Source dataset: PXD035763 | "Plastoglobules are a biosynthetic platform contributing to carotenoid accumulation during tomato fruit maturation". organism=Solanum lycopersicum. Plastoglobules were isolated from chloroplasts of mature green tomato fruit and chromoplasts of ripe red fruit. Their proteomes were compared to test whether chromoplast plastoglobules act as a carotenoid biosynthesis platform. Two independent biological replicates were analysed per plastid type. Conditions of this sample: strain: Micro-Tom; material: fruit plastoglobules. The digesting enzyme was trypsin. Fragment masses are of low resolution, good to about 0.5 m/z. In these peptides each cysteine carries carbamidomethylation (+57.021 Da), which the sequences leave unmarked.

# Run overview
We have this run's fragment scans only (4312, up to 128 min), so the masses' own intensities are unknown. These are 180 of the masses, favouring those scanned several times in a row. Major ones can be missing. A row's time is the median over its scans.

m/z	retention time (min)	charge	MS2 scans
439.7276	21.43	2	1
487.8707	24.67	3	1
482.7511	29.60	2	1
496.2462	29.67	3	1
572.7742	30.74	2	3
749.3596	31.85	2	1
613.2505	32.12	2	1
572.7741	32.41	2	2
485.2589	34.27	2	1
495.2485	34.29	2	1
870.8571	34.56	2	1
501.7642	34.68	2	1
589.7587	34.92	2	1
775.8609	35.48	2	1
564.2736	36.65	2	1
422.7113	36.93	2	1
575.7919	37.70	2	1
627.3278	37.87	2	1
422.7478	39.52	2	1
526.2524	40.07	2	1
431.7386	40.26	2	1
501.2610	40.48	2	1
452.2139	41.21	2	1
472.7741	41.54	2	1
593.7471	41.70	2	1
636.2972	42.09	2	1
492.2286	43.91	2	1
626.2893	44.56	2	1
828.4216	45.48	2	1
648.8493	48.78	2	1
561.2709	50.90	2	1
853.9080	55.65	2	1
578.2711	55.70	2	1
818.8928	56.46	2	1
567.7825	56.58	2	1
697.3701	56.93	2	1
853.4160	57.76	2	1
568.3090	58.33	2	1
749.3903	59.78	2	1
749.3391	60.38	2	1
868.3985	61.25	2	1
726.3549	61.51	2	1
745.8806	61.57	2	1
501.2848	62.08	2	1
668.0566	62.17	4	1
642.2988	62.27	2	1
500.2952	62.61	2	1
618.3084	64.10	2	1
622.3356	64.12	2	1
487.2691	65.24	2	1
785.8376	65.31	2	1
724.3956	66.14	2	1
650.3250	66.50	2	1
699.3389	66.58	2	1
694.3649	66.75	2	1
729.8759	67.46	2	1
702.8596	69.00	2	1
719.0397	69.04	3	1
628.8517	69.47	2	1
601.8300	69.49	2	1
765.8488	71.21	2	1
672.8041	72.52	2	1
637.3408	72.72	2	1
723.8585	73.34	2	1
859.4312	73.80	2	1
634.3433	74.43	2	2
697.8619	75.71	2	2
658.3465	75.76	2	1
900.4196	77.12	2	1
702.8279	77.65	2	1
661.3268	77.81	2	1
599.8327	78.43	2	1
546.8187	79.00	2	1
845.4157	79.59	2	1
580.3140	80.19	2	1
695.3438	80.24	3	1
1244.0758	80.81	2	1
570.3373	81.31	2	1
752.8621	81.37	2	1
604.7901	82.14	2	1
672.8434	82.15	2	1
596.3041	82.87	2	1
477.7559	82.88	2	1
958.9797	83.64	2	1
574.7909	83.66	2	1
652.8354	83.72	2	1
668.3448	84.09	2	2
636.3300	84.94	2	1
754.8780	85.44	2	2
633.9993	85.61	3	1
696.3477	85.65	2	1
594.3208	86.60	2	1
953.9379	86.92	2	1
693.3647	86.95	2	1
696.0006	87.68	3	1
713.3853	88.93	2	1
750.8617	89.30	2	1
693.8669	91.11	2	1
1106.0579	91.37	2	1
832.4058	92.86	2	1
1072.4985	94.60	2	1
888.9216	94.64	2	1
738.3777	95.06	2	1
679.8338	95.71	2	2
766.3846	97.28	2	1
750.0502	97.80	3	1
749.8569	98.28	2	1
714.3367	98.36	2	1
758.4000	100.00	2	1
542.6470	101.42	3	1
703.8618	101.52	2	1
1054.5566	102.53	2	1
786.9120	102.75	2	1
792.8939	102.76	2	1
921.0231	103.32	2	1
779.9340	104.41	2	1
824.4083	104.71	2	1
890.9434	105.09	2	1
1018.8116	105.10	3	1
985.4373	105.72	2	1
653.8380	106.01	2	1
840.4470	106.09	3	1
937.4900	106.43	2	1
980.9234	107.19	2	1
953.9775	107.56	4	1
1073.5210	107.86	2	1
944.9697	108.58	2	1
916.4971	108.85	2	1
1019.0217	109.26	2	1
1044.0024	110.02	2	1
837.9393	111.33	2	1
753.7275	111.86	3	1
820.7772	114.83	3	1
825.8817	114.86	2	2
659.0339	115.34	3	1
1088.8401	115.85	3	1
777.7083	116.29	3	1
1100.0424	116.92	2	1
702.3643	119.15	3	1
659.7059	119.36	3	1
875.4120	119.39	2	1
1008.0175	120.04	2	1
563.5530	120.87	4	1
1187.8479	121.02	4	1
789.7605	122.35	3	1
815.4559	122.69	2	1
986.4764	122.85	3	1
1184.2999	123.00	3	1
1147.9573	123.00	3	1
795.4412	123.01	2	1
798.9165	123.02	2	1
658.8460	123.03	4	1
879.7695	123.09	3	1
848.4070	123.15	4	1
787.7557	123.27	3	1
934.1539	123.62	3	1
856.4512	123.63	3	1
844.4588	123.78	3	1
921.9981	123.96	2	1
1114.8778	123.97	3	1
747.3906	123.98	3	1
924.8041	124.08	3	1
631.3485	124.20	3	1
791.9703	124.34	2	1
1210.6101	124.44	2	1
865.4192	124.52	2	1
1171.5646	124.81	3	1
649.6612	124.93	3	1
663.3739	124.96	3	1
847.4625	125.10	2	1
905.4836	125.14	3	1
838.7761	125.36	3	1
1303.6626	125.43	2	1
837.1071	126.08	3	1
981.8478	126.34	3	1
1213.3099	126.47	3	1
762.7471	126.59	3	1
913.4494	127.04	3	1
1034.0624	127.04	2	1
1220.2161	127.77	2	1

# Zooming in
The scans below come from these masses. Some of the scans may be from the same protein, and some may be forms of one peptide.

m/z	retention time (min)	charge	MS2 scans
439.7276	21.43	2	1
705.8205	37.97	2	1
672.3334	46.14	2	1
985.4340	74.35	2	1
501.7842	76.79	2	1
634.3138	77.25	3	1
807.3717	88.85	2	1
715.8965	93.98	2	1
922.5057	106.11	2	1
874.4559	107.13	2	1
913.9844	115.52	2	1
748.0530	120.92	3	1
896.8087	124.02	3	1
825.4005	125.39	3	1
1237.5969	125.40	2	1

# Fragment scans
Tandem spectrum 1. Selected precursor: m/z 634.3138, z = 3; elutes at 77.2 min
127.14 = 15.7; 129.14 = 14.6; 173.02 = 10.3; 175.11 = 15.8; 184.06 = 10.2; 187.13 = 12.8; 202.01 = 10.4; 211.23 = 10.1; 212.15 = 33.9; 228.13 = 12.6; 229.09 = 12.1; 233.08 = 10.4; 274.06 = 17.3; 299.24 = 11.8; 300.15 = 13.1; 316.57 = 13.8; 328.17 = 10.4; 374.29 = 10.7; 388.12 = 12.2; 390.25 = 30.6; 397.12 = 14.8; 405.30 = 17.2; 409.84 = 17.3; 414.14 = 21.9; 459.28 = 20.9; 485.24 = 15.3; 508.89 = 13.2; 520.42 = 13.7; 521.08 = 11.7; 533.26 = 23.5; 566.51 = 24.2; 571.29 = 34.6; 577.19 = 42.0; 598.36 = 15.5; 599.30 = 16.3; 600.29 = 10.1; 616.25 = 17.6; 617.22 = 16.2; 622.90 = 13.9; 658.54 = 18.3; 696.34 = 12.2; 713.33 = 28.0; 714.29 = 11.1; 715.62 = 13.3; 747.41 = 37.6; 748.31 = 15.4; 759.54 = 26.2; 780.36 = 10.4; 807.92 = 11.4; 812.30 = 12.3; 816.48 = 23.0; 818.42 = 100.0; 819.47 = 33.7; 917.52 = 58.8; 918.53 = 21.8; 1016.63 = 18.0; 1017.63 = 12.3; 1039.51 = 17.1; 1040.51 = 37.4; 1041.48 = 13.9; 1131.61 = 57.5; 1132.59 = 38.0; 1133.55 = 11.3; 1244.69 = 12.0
Identified fragments: 175.11: y1, 405.30: y3, 747.41: y6, 374.29: y6^2+, 818.42: y7, 917.52: y8, 459.28: y8^2+, 1016.63: y9, 508.89: y9^2+, 1131.61: y10, 566.51: y10^2+, 1244.69: y11, 622.90: y11^2+, 658.54: y12^2+, 759.54: y14^2+, 816.48: y15^2+, 577.19: y16^3+, 173.02: b2, 409.84: y7^2+ or y11-18^3+, 533.26: y4 or b11-18^2+, 748.31: y6 iso1, 819.47: y7 iso1, 918.53: y8 iso1, 1017.63: y9 iso1, 1132.59: y10 iso1
Match: GDPNSDAIDVVADVKTER
Match probability: 0.99

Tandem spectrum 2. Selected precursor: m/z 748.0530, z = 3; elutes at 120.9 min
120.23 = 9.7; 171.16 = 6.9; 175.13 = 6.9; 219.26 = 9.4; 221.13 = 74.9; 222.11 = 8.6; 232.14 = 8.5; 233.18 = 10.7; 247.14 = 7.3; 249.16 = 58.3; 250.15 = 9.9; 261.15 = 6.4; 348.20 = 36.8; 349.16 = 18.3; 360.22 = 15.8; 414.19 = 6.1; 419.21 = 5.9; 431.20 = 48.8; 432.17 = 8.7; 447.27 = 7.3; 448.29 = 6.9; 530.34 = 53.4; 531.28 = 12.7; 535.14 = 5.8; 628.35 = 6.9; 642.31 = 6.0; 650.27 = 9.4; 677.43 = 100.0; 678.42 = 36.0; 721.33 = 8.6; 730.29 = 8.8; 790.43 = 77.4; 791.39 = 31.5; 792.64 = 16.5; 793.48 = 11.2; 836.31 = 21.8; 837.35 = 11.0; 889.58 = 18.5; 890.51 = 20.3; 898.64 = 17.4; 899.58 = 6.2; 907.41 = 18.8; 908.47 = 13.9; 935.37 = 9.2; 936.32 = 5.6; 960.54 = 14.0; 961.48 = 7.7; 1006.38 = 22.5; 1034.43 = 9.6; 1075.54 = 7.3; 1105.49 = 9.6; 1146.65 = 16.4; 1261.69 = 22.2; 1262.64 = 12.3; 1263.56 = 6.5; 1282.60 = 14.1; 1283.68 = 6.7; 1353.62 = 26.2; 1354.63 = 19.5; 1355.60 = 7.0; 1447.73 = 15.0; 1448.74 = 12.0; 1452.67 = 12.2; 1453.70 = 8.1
Identified fragments: 175.13: y1, 232.14: y2, 360.22: y3, 431.20: y4, 530.34: y5, 677.43: y6, 790.43: y7, 889.58: y8, 960.54: y9, 1075.54: y10, 1146.65: y11, 1261.69: y12, 1447.73: y13, 898.64: y16^2+, 249.16: b2, 348.20: b3, 447.27: b4, 1282.60: b11, 1353.62: b12, 1452.67: b13, 1006.38: b18^2+, 1034.43: b19^2+, 414.19: y4-17, 221.13: a2, 419.21: a4, 120.23: imm F, 432.17: y4 iso1, 531.28: y5 iso1, 678.42: y6 iso1, 791.39: y7 iso1, 961.48: y9 iso1, 1262.64: y12 iso1, 1283.68: b11 iso1, 1354.63: b12 iso1, 1448.74: y13 iso1, 1453.70: b13 iso1
Match: TFVVPNHWDADAVLFVAQGR
Match probability: 0.99

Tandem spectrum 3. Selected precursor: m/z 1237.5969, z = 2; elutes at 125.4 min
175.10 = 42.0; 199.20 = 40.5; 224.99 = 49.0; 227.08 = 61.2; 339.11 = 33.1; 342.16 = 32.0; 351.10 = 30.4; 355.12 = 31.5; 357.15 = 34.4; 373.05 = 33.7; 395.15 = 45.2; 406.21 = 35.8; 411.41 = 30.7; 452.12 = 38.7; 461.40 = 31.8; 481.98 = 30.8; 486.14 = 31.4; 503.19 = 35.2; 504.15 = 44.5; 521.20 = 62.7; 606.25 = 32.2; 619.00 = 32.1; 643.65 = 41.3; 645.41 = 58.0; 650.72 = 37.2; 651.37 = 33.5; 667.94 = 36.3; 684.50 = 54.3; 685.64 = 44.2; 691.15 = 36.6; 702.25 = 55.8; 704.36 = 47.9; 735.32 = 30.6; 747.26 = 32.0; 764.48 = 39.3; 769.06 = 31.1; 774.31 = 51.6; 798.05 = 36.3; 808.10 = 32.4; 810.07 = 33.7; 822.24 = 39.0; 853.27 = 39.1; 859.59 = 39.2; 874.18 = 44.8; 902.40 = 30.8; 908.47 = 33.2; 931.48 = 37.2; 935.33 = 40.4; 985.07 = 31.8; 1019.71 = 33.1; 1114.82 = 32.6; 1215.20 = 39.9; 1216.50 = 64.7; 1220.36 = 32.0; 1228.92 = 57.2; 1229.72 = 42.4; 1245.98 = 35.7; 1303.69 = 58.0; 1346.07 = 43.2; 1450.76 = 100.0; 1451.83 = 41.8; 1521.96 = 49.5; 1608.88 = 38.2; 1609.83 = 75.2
Identified fragments: 175.10: y1, 503.19: y4, 645.41: y6, 774.31: y7, 1216.50: y11, 1303.69: y12, 1450.76: y13, 1521.96: y14, 1608.88: y15, 935.33: b8-18, 1228.92: prec-18^2+, 1451.83: y13 iso1
Match: QNPESFYSAFSSEILEAALNTR
Match probability: 0.90

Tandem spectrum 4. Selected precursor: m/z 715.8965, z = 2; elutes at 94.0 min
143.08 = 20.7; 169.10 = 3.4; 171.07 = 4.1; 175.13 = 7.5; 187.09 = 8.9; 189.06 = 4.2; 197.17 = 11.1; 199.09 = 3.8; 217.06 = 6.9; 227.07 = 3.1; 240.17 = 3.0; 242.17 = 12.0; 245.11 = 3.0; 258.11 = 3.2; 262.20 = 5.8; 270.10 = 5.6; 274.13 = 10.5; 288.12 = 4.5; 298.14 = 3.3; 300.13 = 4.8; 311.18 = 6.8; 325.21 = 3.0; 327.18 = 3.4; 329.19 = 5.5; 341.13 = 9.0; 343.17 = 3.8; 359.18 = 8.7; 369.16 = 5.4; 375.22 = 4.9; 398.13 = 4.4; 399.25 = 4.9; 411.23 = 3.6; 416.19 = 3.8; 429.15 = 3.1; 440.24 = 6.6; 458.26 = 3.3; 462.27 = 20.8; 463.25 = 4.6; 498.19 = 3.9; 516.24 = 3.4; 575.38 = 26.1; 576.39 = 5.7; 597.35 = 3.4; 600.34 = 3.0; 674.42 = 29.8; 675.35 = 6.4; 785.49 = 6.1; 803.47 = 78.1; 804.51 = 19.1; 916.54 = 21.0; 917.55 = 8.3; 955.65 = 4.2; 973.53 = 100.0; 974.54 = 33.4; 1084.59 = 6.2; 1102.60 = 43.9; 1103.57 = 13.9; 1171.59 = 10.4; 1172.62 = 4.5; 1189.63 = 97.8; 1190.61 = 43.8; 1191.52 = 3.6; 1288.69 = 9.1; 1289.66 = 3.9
Identified fragments: 175.13: y1, 262.20: y2, 375.22: y3, 462.27: y4, 575.38: y5, 674.42: y6, 803.47: y7, 916.54: y8, 973.53: y9, 1102.60: y10, 1189.63: y11, 1288.69: y12, 143.08: b2, 242.17: b3, 329.19: b4, 458.26: b5, 245.11: y2-17, 785.49: y7-18, 955.65: y9-18, 1084.59: y10-18, 1171.59: y11-18, 311.18: b4-18, 440.24: b5-18, 498.19: b6-17, 600.34: a7, 463.25: y4 iso1, 576.39: y5 iso1, 675.35: y6 iso1, 804.51: y7 iso1, 917.55: y8 iso1, 974.54: y9 iso1, 1103.57: y10 iso1, 1190.61: y11 iso1, 1289.66: y12 iso1
Match: AAVSEGIEVISLSR
Match probability: 0.99

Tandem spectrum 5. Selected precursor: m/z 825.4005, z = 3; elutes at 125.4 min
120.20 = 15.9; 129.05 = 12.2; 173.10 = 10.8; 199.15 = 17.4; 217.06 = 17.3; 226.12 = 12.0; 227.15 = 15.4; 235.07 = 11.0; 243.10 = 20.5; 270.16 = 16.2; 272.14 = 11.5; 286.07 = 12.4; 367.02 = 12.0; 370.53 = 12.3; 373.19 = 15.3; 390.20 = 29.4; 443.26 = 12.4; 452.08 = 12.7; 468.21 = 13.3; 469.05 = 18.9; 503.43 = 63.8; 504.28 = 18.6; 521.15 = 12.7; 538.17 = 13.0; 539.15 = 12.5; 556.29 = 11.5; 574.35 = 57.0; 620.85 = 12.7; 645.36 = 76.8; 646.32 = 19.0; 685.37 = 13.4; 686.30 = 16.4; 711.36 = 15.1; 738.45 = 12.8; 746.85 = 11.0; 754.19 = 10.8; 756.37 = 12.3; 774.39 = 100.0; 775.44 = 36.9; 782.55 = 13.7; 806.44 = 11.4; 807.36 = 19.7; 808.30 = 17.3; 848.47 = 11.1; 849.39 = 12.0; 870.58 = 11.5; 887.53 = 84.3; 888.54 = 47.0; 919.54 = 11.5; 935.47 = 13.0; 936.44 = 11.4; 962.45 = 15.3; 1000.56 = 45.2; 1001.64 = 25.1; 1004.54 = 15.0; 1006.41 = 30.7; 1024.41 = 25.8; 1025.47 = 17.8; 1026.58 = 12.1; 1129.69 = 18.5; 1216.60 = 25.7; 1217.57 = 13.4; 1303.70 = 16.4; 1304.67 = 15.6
Same neutral mass as scan 3, in a different charge state and at about the same time. Recurring here: scan 3's y4, y6, y7, y11 and y12.
Identified fragments: 390.20: y3, 503.43: y4, 574.35: y5, 645.36: y6, 774.39: y7, 887.53: y8, 1000.56: y9, 1129.69: y10, 1216.60: y11, 1303.70: y12, 243.10: b2, 1024.41: b9, 373.19: y3-17, 756.37: y7-18, 226.12: b2-17, 538.17: b5-18, 685.37: b6-18, 686.30: b6-17, 935.47: b8-18, 1006.41: b9-18, 620.85: b11-18^2+, 556.29: b5 or y5-18, 120.20: imm F, 504.28: y4 iso1, 646.32: y6 iso1, 775.44: y7 iso1, 888.54: y8 iso1, 1001.64: y9 iso1, 1025.47: b9 iso1, 1217.57: y11 iso1, 1304.67: y12 iso1
Match: QNPESFYSAFSSEILEAALNTR
Match probability: 0.99

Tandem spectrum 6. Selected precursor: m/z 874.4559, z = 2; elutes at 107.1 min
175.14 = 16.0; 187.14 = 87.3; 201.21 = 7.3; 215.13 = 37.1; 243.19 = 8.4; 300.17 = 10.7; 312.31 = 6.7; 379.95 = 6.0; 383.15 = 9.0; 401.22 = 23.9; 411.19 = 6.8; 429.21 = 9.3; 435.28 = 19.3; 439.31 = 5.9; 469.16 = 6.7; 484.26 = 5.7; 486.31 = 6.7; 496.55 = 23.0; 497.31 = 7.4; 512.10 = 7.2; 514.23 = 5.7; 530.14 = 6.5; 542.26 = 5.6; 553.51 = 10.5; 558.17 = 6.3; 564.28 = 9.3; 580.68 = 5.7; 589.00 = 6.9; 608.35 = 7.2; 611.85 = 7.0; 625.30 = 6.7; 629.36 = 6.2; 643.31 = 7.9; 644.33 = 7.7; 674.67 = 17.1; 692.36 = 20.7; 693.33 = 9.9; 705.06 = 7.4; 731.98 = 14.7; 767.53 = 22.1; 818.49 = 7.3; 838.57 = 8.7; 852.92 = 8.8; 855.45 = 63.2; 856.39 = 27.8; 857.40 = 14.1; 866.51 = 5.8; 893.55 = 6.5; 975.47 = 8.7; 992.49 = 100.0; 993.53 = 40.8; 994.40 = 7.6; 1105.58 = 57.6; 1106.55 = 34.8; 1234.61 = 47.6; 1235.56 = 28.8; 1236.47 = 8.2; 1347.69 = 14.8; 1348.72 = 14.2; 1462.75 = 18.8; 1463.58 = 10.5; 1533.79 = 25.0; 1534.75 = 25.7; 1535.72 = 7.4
Identified fragments: 175.14: y1, 992.49: y8, 1105.58: y9, 553.51: y9^2+, 1234.61: y10, 643.31: b5, 975.47: y8-17, 625.30: b5-18, 486.31: a4, 993.53: y8 iso1, 1106.55: y9 iso1, 1235.56: y10 iso1
Match: VREEEISNM(+15.99)IDKIR
Match probability: 0.30
Other contenders: another sequence or form (0.70)

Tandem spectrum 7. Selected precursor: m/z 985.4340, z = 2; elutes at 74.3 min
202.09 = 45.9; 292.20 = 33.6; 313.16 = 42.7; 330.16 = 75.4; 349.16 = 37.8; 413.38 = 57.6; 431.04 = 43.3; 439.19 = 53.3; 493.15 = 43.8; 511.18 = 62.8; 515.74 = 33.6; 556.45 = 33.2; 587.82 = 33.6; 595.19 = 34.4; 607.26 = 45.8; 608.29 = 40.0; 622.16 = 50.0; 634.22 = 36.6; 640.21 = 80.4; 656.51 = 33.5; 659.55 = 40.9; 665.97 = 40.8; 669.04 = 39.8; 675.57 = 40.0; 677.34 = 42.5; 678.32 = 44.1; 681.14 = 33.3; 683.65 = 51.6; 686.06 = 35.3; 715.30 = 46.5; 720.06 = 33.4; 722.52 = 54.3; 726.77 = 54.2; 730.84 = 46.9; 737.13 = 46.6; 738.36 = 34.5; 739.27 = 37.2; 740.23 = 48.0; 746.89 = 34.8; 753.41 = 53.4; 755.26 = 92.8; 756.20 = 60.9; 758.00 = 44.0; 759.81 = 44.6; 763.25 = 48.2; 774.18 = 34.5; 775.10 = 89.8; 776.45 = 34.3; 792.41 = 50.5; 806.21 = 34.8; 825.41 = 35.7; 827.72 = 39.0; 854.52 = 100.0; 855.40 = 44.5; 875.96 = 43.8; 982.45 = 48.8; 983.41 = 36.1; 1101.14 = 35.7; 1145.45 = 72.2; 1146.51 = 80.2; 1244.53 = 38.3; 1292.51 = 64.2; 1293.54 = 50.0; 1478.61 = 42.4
Identified fragments: 511.18: y4, 640.21: y5, 755.26: y6, 982.45: y8, 1145.45: y9, 1292.51: y10, 739.27: y12^2+, 202.09: b2, 330.16: b3, 493.15: b4, 678.32: b6, 825.41: b7, 983.41: y8 iso1, 1293.54: y10 iso1
Match: SNQYGQFYQVDESNYK
Match probability: 0.99

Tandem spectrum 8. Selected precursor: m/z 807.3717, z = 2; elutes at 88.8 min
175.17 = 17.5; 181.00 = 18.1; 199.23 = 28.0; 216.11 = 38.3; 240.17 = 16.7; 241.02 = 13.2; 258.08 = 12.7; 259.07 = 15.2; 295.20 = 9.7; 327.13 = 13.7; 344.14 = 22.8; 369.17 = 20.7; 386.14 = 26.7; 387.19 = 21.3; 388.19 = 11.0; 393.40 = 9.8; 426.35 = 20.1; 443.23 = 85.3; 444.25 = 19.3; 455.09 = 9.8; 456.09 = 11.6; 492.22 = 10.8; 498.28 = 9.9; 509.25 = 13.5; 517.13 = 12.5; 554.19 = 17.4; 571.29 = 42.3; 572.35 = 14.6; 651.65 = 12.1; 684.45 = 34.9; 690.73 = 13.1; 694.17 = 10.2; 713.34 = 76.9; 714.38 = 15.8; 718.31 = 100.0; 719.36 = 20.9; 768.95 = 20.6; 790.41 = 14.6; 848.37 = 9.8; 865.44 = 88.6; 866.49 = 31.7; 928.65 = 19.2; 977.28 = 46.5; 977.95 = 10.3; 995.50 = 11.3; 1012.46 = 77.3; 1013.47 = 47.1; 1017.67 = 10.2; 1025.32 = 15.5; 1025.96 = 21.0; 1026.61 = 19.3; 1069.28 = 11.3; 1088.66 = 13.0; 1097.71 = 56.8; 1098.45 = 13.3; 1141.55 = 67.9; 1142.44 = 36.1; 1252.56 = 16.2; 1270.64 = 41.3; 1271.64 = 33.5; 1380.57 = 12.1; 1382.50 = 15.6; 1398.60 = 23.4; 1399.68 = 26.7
Identified fragments: 175.17: y1, 386.14: y4, 443.23: y5, 571.29: y6, 718.31: y7, 865.44: y8, 1012.46: y9, 1141.55: y10, 1270.64: y11, 1398.60: y12, 216.11: b2, 344.14: b3, 1382.50: b12, 369.17: y4-17, 554.19: y6-17, 848.37: y8-17, 995.50: y9-17, 1252.56: y11-18, 327.13: b3-17, 455.09: b4-18, 456.09: b4-17, 444.25: y5 iso1, 572.35: y6 iso1, 719.36: y7 iso1, 866.49: y8 iso1, 1013.47: y9 iso1, 1142.44: y10 iso1, 1271.64: y11 iso1
Match: SQQEEFFFQGPGGR
Match probability: 0.99

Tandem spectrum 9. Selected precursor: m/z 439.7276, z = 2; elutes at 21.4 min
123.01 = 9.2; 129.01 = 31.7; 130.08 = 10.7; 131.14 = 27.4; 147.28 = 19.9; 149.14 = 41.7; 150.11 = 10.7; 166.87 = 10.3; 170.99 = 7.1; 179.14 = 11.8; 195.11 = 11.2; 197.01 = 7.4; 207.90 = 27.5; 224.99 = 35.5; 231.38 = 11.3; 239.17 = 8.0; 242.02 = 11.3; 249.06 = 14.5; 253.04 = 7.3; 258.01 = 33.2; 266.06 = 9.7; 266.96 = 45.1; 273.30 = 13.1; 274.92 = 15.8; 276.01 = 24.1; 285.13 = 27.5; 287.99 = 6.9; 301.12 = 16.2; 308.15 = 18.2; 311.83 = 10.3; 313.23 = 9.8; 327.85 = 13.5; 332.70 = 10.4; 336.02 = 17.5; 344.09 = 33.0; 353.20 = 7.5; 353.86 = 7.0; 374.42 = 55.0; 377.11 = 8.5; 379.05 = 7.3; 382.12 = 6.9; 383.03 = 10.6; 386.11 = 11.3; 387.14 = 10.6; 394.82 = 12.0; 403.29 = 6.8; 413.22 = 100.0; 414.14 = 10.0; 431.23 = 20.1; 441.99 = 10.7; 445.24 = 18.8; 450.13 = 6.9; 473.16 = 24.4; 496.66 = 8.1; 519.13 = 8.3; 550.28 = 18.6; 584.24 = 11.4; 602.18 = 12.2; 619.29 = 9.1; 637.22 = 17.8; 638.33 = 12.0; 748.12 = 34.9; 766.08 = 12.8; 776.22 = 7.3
Identified fragments: 147.28: y1, 413.22: y3, 550.28: y4, 637.22: y5, 242.02: b2, 129.01: y1-18, 619.29: y5-18, 301.12: a3, 276.01: y2 or y4^2+, 414.14: y3 iso1
Match: LQSHHEK
Match probability: 0.95

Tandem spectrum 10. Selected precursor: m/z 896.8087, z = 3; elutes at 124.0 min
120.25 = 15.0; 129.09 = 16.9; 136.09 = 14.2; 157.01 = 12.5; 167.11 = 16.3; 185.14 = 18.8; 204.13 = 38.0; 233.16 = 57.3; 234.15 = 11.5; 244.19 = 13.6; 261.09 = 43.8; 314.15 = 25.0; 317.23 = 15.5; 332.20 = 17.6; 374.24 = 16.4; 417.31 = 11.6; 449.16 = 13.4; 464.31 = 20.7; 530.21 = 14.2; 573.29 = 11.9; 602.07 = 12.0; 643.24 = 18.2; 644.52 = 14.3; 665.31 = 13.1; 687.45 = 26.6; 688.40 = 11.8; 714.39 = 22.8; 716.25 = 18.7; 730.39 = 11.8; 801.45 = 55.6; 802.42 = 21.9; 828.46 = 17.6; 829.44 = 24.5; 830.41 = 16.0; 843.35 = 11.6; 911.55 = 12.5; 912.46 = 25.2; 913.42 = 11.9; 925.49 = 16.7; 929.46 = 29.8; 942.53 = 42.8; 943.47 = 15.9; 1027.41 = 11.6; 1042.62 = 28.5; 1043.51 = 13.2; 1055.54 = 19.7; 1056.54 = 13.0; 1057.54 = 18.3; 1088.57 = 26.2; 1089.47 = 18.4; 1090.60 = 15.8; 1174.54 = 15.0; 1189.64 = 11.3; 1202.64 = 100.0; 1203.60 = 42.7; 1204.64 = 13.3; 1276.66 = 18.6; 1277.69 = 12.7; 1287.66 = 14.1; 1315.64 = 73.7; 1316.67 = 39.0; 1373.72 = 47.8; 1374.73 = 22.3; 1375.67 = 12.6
Identified fragments: 204.13: y2, 317.23: y3, 464.31: y4, 314.15: y5^2+, 714.39: y6, 801.45: y7, 929.46: y8, 1042.62: y9, 1189.64: y10, 1276.66: y11, 1373.72: y12, 687.45: y12^2+, 261.09: b2, 374.24: b3, 925.49: b8, 1088.57: b9, 1202.64: b10, 602.07: b10^2+, 1315.64: b11, 129.09: y1-18, 912.46: y8-17, 233.16: a2, 136.09: imm Y, 802.42: y7 iso1, 913.42: y8-17 iso1, 1043.51: y9 iso1, 1089.47: b9 iso1, 1203.60: b10 iso1, 1277.69: y11 iso1, 1316.67: b11 iso1, 1374.73: y12 iso1
Match: FILISVHDYNLPSFLQSSYFIGK
Match probability: 0.99

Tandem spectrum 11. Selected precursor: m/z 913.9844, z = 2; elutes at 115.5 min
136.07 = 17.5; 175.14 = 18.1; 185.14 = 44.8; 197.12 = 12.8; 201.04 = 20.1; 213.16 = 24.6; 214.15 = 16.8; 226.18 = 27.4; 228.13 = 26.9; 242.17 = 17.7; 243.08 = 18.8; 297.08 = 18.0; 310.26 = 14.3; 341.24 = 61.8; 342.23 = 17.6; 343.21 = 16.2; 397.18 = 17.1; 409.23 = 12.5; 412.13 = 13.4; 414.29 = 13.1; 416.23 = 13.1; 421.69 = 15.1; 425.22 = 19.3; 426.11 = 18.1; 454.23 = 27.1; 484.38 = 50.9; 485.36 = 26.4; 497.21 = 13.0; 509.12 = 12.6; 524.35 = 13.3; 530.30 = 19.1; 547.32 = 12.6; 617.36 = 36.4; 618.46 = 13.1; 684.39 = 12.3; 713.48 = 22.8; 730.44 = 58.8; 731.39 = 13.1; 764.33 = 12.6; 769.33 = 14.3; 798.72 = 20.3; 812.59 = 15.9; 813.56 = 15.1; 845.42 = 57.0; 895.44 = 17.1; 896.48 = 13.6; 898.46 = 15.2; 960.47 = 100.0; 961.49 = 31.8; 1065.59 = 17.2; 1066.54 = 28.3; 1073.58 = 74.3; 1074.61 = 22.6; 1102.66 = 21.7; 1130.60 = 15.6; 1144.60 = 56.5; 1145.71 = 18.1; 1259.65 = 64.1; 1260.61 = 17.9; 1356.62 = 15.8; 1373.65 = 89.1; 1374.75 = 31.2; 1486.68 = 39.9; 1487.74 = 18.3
Identified fragments: 175.14: y1, 416.23: y3, 530.30: y4, 617.36: y5, 730.44: y6, 845.42: y7, 960.47: y8, 1073.58: y9, 1144.60: y10, 1259.65: y11, 1373.65: y12, 1486.68: y13, 213.16: b2, 341.24: b3, 454.23: b4, 713.48: y6-17, 1356.62: y12-17, 185.14: a2, 618.46: y5 iso1, 731.39: y6 iso1, 961.49: y8 iso1, 1074.61: y9 iso1, 1145.71: y10 iso1, 1260.61: y11 iso1, 1374.75: y12 iso1, 1487.74: y13 iso1
Match: IVQLNDAIDDISNQLR
Match probability: 0.99

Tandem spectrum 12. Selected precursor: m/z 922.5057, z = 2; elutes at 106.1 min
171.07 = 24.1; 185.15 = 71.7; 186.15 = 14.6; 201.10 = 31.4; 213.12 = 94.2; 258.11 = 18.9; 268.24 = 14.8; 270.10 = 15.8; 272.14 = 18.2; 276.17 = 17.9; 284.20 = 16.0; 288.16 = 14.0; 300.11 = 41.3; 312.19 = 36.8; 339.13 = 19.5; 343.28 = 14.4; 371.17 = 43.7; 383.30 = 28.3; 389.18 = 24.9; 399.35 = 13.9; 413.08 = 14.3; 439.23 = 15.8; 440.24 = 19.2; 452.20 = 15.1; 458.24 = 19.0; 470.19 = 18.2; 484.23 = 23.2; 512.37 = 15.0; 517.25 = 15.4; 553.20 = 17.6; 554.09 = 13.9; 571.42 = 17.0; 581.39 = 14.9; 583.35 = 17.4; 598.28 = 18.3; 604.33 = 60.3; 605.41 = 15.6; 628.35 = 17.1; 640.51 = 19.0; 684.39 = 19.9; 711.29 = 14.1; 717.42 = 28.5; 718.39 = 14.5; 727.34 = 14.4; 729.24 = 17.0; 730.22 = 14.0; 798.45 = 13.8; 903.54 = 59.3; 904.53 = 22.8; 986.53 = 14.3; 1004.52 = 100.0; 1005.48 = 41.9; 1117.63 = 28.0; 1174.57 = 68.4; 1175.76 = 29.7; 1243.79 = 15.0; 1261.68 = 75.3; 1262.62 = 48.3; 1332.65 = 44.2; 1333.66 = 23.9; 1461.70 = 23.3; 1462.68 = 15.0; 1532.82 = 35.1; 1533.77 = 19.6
Identified fragments: 276.17: y2, 389.18: y3, 517.25: y4, 604.33: y5, 717.42: y6, 903.54: y8, 1004.52: y9, 1117.63: y10, 1174.57: y11, 1261.68: y12, 1332.65: y13, 1461.70: y14, 1532.82: y15, 213.12: b2, 312.19: b3, 383.30: b4, 512.37: b5, 583.35: b6, 727.34: b8, 258.11: y2-18, 986.53: y9-18, 185.15: a2, 284.20: a3, 484.23: a5, 605.41: y5 iso1, 718.39: y6 iso1, 904.53: y8 iso1, 1005.48: y9 iso1, 1175.76: y11 iso1, 1262.62: y12 iso1, 1333.66: y13 iso1, 1462.68: y14 iso1, 1533.77: y15 iso1
Match: VIVAEASGLTGEISQLEK
Match probability: 0.99

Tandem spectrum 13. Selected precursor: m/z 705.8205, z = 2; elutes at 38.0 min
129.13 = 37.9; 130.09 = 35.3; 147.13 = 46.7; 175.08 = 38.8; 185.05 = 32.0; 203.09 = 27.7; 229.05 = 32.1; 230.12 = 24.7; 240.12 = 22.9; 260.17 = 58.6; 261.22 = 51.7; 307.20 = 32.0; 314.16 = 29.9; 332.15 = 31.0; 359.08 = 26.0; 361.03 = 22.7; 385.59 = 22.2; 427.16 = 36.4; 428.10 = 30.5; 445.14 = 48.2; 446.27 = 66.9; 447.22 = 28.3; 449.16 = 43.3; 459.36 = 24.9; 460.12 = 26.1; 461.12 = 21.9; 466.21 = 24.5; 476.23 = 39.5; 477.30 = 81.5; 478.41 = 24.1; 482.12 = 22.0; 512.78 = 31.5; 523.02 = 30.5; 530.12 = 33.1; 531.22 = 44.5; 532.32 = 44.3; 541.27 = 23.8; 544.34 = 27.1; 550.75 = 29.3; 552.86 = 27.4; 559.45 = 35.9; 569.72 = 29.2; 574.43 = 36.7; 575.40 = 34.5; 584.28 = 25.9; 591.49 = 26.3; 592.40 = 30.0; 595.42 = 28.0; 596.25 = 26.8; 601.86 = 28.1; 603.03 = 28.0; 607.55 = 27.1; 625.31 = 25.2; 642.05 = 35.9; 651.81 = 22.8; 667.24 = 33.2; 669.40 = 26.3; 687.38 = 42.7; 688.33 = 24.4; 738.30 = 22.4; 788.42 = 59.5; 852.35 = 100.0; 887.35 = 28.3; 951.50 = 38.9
Identified fragments: 147.13: y1, 307.20: y2, 449.16: y4, 667.24: y6, 738.30: y7, 852.35: y8, 951.50: y9, 476.23: y9^2+, 203.09: b2, 332.15: b3, 460.12: b4, 559.45: b5, 129.13: y1-18, 185.05: b2-18, 314.16: b3-18, 541.27: b5-18, 175.08: a2
Match: TTEQVNAAM(+15.99)AACK
Match probability: 0.99

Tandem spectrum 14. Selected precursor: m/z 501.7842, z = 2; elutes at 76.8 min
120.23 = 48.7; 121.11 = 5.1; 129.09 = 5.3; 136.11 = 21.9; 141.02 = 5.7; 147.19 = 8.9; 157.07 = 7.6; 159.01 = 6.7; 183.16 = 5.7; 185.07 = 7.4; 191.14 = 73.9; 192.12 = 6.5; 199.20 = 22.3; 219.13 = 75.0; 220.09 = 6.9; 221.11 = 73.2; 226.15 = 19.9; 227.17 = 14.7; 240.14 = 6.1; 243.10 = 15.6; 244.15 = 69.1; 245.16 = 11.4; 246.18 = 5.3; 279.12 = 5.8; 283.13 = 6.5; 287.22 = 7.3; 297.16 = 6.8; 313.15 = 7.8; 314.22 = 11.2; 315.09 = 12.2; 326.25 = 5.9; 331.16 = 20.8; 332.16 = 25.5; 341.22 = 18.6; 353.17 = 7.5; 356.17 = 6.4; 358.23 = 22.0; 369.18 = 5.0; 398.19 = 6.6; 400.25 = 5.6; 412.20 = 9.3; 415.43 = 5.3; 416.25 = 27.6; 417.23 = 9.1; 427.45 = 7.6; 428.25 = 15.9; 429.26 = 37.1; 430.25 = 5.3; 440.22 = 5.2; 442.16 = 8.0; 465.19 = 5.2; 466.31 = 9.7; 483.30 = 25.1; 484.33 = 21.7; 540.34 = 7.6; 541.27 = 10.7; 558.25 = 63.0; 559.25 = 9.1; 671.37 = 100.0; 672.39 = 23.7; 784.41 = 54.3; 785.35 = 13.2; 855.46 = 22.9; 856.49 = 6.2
Identified fragments: 147.19: y1, 244.15: y2, 358.23: y3, 429.26: y4, 558.25: y5, 671.37: y6, 784.41: y7, 855.46: y8, 219.13: b2, 332.16: b3, 856.49: b8, 129.09: y1-18, 226.15: y2-18, 341.22: y3-17, 412.20: y4-17, 540.34: y5-18, 541.27: y5-17, 314.22: b3-18, 191.14: a2, 428.25: y8^2+ or b4-17, 430.25: y4 iso1, 559.25: y5 iso1, 672.39: y6 iso1, 785.35: y7 iso1
Match: FAILEANPK
Match probability: 0.99

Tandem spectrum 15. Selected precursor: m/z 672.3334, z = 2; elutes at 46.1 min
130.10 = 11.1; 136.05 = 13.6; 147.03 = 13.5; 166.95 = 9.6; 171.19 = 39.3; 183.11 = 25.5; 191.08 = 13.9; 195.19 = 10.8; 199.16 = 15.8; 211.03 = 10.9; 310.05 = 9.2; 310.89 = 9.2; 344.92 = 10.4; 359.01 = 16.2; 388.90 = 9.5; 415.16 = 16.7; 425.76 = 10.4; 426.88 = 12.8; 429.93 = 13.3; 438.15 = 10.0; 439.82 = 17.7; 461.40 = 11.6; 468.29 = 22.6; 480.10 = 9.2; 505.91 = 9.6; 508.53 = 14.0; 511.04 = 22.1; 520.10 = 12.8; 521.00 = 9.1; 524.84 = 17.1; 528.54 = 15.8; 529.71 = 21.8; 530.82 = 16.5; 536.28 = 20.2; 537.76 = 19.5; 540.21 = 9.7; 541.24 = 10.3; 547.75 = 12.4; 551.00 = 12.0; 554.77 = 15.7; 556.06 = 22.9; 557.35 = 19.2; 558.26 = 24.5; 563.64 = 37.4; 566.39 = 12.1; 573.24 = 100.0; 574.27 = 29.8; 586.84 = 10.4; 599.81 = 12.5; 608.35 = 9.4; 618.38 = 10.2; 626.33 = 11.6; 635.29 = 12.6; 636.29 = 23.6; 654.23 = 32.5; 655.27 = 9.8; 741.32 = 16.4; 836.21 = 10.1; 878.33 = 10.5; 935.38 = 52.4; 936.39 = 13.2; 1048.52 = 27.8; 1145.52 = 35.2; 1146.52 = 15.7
Identified fragments: 147.03: y1, 310.05: y2, 626.33: y5, 741.32: y6, 878.33: y7, 439.82: y7^2+, 935.38: y8, 468.29: y8^2+, 1048.52: y9, 524.84: y9^2+, 1145.52: y10, 573.24: y10^2+, 199.16: b2, 130.10: y1-17, 171.19: a2, 136.05: imm Y, 936.39: y8 iso1, 1146.52: y10 iso1
Match: VVPLGHDDSNYK
Match probability: 0.99

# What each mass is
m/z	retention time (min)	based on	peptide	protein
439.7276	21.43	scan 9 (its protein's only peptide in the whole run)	LQSHHEK	DUF569 domain-containing protein (A0A3Q7G9X3) (rests on one peptide)
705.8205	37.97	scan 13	TTEQVNAAM(+15.99)AACK	PFP-ALPHA
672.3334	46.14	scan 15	VVPLGHDDSNYK	Probable 6-phosphogluconolactonase (A0A3Q7GW64)
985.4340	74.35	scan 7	SNQYGQFYQVDESNYK	Cupin type-1 domain-containing protein (A0A3Q7I5Y6)
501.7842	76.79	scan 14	FAILEANPK	Cupin type-1 domain-containing protein (A0A3Q7I5Y6)
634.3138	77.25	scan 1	GDPNSDAIDVVADVKTER	NAD(P)-binding domain-containing protein (A0A3Q7HTP1)
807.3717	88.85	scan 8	SQQEEFFFQGPGGR	Cupin type-1 domain-containing protein (A0A3Q7I5Y6)
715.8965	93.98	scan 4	AAVSEGIEVISLSR	NAD(P)-binding domain-containing protein (A0A3Q7HTP1)
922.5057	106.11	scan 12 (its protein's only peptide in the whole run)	VIVAEASGLTGEISQLEK	Signal recognition particle receptor subunit beta (A0A3Q7FPD8) (rests on one peptide)
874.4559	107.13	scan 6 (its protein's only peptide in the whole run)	VREEEISNM(+15.99)IDKIR (only a guess)	Cytochrome P450 71A4 (A0A3Q7FR93), if the peptide is right (rests on one peptide)
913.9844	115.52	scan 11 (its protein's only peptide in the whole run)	IVQLNDAIDDISNQLR	Localized to the inner membrane of the chloroplast (A0A3Q7JCB1) (rests on one peptide)
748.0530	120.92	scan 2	TFVVPNHWDADAVLFVAQGR	Cupin type-1 domain-containing protein (A0A3Q7I5Y6)
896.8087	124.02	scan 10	FILISVHDYNLPSFLQSSYFIGK	NAD(P)-binding domain-containing protein (A0A3Q7HTP1)
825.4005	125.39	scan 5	QNPESFYSAFSSEILEAALNTR	Cupin type-1 domain-containing protein (A0A3Q7I5Y6)
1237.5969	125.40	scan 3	QNPESFYSAFSSEILEAALNTR	Cupin type-1 domain-containing protein (A0A3Q7I5Y6)

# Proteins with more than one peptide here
- Scans 1, 4 and 10: 3 peptides of NAD(P)-binding domain-containing protein (LOC101260462, A0A3Q7HTP1). These scans cover residues 60-77, 94-107 and 179-201 of its 308 residues.
- Scans 2, 3, 5, 7, 8 and 14: 5 peptides of Cupin type-1 domain-containing protein (A0A3Q7I5Y6). These scans cover residues 31-59, 125-146, 202-217 and 361-374 of its 381 residues.